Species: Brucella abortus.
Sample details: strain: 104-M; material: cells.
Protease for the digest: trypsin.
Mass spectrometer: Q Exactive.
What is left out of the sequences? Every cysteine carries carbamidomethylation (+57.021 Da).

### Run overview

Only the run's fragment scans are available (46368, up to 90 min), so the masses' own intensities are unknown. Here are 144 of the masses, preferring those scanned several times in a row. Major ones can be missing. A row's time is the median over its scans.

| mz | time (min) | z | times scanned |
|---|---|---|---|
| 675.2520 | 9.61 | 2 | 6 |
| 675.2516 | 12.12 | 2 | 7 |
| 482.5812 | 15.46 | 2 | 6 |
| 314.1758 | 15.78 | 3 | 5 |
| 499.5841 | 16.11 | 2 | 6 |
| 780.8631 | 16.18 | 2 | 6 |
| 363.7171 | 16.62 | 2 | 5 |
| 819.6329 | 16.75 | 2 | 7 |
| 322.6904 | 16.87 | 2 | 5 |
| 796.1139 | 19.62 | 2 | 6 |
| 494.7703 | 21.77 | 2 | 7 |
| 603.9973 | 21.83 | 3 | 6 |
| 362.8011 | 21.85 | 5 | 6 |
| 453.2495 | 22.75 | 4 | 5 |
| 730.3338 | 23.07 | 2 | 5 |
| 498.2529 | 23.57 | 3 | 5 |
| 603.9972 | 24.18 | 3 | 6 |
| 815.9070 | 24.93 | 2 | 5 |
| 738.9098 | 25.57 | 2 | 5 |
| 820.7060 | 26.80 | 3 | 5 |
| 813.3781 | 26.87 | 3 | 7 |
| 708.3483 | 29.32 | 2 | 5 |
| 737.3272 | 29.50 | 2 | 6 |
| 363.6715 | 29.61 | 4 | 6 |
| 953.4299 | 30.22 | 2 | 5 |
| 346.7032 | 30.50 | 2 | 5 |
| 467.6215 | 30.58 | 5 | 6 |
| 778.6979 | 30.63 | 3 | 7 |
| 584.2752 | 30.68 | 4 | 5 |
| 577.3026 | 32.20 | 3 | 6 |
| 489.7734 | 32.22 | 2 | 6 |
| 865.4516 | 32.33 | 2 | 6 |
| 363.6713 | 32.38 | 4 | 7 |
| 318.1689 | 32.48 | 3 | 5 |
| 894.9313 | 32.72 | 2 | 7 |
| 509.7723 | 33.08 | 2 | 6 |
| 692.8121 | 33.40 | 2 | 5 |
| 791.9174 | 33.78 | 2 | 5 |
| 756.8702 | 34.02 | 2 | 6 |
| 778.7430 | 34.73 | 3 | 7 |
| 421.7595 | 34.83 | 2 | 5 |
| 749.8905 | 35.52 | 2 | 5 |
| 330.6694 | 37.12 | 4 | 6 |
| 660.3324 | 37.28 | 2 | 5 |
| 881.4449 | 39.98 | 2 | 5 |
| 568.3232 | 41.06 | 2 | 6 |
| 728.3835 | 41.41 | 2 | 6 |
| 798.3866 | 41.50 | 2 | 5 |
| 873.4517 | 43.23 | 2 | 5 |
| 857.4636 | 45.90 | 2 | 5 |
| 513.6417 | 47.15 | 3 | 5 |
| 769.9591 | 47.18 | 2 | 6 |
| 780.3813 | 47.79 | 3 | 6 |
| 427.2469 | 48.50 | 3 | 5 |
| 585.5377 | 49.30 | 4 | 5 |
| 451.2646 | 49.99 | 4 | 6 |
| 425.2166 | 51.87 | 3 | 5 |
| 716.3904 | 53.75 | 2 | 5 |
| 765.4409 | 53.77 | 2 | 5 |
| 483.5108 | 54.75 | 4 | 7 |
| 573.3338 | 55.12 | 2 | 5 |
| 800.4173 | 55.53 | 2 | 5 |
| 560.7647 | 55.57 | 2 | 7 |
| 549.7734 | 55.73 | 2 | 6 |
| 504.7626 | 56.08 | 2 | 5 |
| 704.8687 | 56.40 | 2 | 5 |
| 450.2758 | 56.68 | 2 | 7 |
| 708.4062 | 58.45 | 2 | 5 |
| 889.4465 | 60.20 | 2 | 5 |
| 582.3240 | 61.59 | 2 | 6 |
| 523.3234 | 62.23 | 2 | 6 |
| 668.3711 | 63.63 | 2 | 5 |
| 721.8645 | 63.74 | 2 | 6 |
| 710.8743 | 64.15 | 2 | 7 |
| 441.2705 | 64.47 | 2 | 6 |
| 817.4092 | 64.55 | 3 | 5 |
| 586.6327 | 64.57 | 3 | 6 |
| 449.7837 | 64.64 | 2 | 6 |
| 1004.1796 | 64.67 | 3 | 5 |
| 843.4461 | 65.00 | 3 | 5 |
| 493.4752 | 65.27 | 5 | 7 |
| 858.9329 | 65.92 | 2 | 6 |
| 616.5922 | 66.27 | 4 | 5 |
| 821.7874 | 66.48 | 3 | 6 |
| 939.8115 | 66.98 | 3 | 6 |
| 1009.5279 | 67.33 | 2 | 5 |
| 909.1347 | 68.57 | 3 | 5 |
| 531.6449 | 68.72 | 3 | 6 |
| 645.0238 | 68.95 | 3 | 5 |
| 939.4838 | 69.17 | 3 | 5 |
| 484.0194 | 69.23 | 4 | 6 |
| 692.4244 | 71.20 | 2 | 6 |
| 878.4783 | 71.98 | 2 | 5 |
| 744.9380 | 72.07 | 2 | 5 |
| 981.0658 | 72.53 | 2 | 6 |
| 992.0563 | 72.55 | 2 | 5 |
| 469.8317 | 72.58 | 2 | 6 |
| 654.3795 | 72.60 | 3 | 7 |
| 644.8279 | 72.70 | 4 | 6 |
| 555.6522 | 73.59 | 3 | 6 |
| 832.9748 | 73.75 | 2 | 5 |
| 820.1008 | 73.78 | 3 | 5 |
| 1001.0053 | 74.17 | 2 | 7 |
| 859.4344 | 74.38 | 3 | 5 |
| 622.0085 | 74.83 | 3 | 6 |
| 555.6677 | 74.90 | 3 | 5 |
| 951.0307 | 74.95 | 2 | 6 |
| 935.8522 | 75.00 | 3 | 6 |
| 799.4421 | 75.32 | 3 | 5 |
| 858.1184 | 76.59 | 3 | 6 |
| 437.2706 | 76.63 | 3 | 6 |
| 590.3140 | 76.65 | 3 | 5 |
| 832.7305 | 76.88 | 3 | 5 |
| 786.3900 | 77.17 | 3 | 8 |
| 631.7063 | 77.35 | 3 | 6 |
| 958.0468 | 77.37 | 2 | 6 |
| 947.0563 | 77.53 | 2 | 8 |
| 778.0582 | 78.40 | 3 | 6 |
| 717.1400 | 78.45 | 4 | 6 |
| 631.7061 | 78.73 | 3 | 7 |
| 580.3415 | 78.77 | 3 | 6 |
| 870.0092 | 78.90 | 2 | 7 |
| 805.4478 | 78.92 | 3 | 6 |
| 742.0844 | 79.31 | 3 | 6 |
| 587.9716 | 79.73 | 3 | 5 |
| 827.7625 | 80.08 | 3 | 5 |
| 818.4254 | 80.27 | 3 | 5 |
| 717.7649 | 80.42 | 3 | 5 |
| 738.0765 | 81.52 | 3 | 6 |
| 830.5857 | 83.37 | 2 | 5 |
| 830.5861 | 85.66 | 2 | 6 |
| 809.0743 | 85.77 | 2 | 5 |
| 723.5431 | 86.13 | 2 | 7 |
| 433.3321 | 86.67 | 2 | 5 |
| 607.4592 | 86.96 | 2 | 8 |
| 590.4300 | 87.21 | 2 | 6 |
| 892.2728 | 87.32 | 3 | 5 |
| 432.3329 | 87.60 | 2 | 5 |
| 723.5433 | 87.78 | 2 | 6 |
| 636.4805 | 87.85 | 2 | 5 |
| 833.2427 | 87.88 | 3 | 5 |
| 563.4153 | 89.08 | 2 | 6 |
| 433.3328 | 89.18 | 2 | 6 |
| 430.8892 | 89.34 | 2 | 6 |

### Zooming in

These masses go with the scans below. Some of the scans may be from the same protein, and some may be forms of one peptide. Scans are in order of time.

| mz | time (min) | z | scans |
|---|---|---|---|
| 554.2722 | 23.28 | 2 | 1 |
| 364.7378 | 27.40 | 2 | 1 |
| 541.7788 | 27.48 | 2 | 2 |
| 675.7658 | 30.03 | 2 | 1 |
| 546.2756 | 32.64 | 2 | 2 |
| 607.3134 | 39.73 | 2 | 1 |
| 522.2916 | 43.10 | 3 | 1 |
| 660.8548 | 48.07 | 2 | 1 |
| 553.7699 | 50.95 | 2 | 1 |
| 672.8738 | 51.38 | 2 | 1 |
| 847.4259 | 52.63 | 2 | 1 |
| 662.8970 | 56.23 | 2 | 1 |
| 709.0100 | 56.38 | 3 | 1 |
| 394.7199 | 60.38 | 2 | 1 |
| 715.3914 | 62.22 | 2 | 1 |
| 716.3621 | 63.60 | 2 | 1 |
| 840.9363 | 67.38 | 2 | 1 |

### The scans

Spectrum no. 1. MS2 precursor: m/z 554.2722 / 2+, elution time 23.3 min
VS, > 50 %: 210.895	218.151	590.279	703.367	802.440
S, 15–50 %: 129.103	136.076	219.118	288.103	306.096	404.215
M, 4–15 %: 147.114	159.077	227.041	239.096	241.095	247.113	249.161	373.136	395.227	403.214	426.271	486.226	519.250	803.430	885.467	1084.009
Best match: GTM(ox)VLADADAK - 0.99
Peak annotations: y7 703.367, y6 590.279, y2 218.151, y8 802.440, internal-M(ox)V-CO 219.118, y1-H2O 129.103, b3-H2O 288.103, y4 404.215, y9-CH4SO 885.467, b2 159.077, y5 519.250, y1 147.114, internal-ADAD 373.136, internal-M(ox)V 247.113

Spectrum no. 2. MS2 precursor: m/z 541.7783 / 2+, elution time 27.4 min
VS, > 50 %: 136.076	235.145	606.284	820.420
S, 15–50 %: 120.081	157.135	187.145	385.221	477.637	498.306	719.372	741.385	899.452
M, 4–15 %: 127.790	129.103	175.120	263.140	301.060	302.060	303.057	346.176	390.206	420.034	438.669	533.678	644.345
Best match: YVTISETGGR - 0.99
Peak annotations: y8 820.420, Y immonium 136.076, a2 235.145, y6 606.284, y7 719.372, b2 263.140, b3-H2O 346.176, y1 175.120

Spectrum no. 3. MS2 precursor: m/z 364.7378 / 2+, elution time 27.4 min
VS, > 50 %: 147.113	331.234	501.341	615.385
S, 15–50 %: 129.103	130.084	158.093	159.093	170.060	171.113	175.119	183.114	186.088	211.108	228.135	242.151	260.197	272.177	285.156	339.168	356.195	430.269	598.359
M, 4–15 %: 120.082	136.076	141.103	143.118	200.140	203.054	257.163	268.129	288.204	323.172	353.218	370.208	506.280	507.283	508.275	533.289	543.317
Best match: INAVALK - 0.98
Peak annotations: y6 615.385, y3 331.234, y5 501.341, y1 147.113, internal-NAVA 356.195, y6-NH3 598.359, internal-NAV 285.156, y2 260.197, y1-H2O 129.103, internal-AVA 242.151, b2 228.135, internal-AV 171.113, internal-NA-CO 158.093, internal-NA 186.088, b2-NH3 211.108, internal-AV-CO 143.118, a2 200.140

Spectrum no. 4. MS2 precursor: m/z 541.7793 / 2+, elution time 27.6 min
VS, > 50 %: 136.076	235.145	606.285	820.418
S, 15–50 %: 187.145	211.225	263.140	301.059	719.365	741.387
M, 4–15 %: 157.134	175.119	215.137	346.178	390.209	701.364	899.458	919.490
Same precursor as scan 2 and at about the same time. Recurring here: scan 2's b2, y1, y6, y7 and y8.
Best match: YVTISETGGR - 0.99
Peak annotations: y8 820.418, Y immonium 136.076, a2 235.145, y6 606.285, y7 719.365, b2 263.140, y1 175.119, b3-H2O 346.178, y4 390.209, y9 919.490, y7-H2O 701.364

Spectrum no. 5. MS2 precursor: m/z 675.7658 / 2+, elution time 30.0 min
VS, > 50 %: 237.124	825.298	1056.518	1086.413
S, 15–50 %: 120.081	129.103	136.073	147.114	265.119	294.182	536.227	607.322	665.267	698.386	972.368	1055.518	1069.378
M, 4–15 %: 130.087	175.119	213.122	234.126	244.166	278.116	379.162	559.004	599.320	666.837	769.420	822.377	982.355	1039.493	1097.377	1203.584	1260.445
Best match: TYNFCESCNR - 0.99
Peak annotations: a2 237.124, y8 1086.413, y6 825.298, y7 972.368, F immonium 120.081, y5 665.267, y4 536.227, b2 265.119, y8-NH3 1069.378, b3 379.162, internal-YN 278.116, y1 175.119

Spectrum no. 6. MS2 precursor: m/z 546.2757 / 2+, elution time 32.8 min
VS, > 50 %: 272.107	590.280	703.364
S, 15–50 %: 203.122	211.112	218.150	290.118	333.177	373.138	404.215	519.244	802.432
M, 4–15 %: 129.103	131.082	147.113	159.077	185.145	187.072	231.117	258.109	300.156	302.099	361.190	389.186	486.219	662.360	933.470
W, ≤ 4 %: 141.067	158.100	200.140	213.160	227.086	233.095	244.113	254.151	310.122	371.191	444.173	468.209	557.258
Against scan 1, the neutral mass is about 15.99 Da lighter. Recurring here: that scan's b2, y1, y2, y4, y5, y6, y7 and y8.
Best match: GTMVLADADAK - 0.99
Peak annotations: y7 703.364, b3-H2O 272.107, y6 590.280, y8 802.432, y2 218.150, internal-MV-CO 203.122, y4 404.215, b3 290.118, y5 519.244, y3 333.177, internal-ADAD 373.138, y9 933.470, internal-MV 231.117, y1-H2O 129.103, internal-DAD 302.099, b4 389.186, y1 147.113, a2 131.082, b2 159.077, internal-LAD 300.156, a4 361.190, internal-ADA 258.109, internal-AD 187.072, y2-H2O 200.140, b2-H2O 141.067, internal-VL 213.160, internal-TM 233.095, internal-LADA 371.191

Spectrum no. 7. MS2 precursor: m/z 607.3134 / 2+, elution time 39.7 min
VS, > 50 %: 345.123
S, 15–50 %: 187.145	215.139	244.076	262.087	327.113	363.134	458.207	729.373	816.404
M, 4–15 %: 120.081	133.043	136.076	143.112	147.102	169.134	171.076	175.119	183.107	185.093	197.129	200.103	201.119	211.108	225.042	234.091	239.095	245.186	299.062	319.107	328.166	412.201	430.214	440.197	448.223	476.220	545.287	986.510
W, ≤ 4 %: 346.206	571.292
Best match: no peptide assigned

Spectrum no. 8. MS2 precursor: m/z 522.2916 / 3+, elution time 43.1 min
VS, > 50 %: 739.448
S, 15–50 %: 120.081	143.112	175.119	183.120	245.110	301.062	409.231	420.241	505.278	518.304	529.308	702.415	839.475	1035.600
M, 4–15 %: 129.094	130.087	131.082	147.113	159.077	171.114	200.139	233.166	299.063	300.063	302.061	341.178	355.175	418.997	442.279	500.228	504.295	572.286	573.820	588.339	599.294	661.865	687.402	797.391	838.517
Best match: QVFGASHVPLSPAVR - 0.85; else AGLSAEPVHSVANALK selected as M+1 - 0.05
Peak annotations (first sequence): y7 739.448, y1 175.119, F immonium 120.081, y5 529.308, y4 442.279, a2 200.139, b6-H2O 572.286, b7-H2O²⁺ 355.175, y8 838.517

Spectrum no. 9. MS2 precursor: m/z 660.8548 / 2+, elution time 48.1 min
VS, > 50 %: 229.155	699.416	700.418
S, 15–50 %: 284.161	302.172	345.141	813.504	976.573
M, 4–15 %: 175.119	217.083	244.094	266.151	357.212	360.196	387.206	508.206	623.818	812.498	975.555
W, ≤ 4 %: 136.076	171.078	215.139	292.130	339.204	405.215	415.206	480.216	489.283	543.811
Best match: TDQYLPLSQVR selected as M+1 - 0.99
Peak annotations: y6 iso1 700.418, y6 699.416, b3 345.141, y7 iso1 813.504, y7 812.498, b4 508.206, b2 217.083, y1 175.119, y8 975.555, internal-QYL 405.215, y4 489.283, Y immonium 136.076

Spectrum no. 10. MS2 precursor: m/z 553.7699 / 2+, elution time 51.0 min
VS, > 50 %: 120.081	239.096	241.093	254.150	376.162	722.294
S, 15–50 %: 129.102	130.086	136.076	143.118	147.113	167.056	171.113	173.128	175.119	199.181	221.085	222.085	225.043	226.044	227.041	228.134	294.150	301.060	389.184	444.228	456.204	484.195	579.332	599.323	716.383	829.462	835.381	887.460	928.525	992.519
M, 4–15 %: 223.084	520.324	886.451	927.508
Best match: unknown

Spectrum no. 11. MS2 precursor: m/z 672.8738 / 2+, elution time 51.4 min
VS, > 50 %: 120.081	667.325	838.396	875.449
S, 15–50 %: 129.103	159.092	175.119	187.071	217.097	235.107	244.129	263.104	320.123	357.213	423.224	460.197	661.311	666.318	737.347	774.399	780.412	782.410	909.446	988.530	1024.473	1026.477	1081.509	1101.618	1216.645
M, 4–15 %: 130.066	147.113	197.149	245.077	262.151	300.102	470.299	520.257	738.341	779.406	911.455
Best match: KDLLTLEELDR - 0.99
Peak annotations: y7 875.449, y8 988.530, y1 175.119, y10 1216.645, y9 1101.618, y6 774.399, b3 357.213, b2 244.129, y5 661.311, b4 470.299
Probably mixed in: FDGWTANEFEK (2+, m/z 672.30): y1 147.113, b2 263.104, b3 320.123, y3 423.224, y6 737.347, y7 838.396, y8 1024.473

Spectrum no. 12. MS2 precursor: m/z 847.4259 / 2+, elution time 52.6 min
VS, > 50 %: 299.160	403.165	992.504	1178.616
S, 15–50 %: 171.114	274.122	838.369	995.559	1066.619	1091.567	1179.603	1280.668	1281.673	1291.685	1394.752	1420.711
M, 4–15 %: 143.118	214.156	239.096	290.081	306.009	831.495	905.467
Best match: LCELSVSSQVESLSR - 0.90
Peak annotations: y9 992.504, b3 403.165, b2 274.122, y13 1420.711, y10 1091.567, y12 1291.685, y8 905.467, internal-CE 290.081

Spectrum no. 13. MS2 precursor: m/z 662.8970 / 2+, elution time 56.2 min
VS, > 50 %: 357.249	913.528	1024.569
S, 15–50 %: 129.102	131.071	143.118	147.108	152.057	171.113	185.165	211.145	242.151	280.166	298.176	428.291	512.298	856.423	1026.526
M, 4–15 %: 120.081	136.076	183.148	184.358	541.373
Best match: unknown

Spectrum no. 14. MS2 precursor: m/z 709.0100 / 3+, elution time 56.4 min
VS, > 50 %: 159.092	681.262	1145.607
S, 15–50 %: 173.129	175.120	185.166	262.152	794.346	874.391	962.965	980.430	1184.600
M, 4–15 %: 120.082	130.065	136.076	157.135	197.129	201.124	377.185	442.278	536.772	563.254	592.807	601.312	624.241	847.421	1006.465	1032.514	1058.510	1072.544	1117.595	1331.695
Best match: LSSSQRPEFLWIGCSDSR - 0.99
Peak annotations: y6 681.262, W immonium 159.092, b10 1145.607, y7 794.346, y2 262.152, y8 980.430, y16²⁺ 962.965, a2 173.129, y1 175.120, y17²⁺ 1006.465, b2 201.124, F immonium 120.082, b9 1032.514, y5 624.241, b11 1331.695, y3 377.185

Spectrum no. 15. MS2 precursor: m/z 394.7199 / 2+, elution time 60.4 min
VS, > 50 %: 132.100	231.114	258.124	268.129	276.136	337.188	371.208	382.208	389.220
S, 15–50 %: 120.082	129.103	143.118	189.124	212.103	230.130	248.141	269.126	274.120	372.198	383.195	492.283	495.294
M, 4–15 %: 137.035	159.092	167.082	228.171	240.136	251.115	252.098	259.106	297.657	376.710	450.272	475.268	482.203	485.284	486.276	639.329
Best match: QFLPNGL - 0.98
Peak annotations: b2-H2O 258.124, b3-H2O 371.208, b3 389.220, y1 132.100, b2 276.136, y4-H2O 382.208, F immonium 120.082, y2 189.124, a2 248.141, y4-NH3 383.195, b3-NH3 372.198, internal-PNG 269.126, internal-PN 212.103, b6-H2O 639.329, b4 486.276, b2-NH3 259.106

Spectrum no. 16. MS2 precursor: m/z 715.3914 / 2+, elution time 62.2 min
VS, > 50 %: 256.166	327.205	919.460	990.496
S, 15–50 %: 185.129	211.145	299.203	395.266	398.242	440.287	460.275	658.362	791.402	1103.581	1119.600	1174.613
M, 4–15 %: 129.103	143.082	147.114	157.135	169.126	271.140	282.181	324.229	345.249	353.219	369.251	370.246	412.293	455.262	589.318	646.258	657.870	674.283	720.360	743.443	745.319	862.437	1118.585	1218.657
Best match: AALALAGAAMEDVVK - 0.99
Peak annotations: y9 919.460, y10 990.496, b3 256.166, b4 327.205, y11 1103.581, y7 791.402, internal-AL 185.129, y12 1174.613, b5 440.287, y4 460.275, y6 720.360, y8 862.437, internal-ALAL 369.251, a5 412.293, y1 147.114, b2 143.082, y5 589.318, internal-AL-CO 157.135, y3 345.249, internal-AGAA 271.140, y1-H2O 129.103

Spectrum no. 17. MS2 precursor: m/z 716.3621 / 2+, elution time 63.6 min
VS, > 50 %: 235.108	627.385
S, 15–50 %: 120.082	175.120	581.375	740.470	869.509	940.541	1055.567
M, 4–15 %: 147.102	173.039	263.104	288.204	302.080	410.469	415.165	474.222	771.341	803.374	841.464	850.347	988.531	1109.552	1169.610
Best match: DFNDAEIPELIR - 0.99
Peak annotations: y5 627.385, a2 235.108, y7 869.509, y6 740.470, y8 940.541, y9 1055.567, y1 175.120, F immonium 120.082, y10 1169.610, b2 263.104, y2 288.204

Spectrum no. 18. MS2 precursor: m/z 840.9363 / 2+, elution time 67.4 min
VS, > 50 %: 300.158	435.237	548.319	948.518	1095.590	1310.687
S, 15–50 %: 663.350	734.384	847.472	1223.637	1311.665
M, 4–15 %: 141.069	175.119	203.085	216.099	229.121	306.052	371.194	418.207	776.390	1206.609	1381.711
Best match: ADLASQFTLADIPYR - 0.99
Peak annotations: y9 1095.590, y4 548.319, y8 948.518, y3 435.237, y11 1310.687, b3 300.158, y6 734.384, y7 847.472, y5 663.350, y10 1223.637, y12 1381.711, internal-SQ 216.099, y10-NH3 1206.609, y1 175.119, y3-NH3 418.207, b4 371.194, internal-DL 229.121

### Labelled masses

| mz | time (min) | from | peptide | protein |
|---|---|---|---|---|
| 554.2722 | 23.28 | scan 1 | GTM(ox)VLADADAK | rpmI |
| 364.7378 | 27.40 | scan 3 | INAVALK | moaA |
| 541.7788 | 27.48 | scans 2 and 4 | YVTISETGGR | moaA |
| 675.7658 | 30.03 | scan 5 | TYNFCESCNR | moaA |
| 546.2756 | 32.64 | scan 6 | GTMVLADADAK | rpmI |
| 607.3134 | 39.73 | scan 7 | no label | - |
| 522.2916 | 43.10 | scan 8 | QVFGASHVPLSPAVR | Endoribonuclease L-PSP (Q578N1) |
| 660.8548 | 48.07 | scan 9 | TDQYLPLSQVR selected as M+1 | moaA |
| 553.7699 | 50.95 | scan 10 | no label | - |
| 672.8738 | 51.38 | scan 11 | KDLLTLEELDR | moaA |
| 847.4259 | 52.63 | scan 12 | LCELSVSSQVESLSR | Carbonic anhydrase (Q578R6) |
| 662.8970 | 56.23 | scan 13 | no label | - |
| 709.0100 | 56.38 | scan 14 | LSSSQRPEFLWIGCSDSR | Carbonic anhydrase (Q578R6) |
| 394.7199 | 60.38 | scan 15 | QFLPNGL | rpmI |
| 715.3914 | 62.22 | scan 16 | AALALAGAAMEDVVK | Endoribonuclease L-PSP (Q578N1) |
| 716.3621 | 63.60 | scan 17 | DFNDAEIPELIR | moaA |
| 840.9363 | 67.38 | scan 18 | ADLASQFTLADIPYR | moaA |

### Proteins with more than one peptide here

- Scans 1, 6 and 15: 2 peptides of Large ribosomal subunit protein bL35 (rpmI, Q57AE3). These scans cover residues 46-56 and 60-66 of its 66 residues.
- Scans 2, 3, 4, 5, 9, 11, 17 and 18: 7 peptides of GTP 3',8-cyclase (moaA, Q57DG3). These scans cover residues 53-63, 172-190, 215-240, 247-256 and 264-273 of its 344 residues.
- Scans 8 and 16: 2 peptides of Endoribonuclease L-PSP (BruAb2_0481, Q578N1). These scans cover residues 5-19 and 56-70 of its 123 residues.
- Scans 12 and 14: 2 peptides of Carbonic anhydrase (BruAb2_0444, Q578R6). These scans cover residues 39-56 and 157-171 of its 219 residues.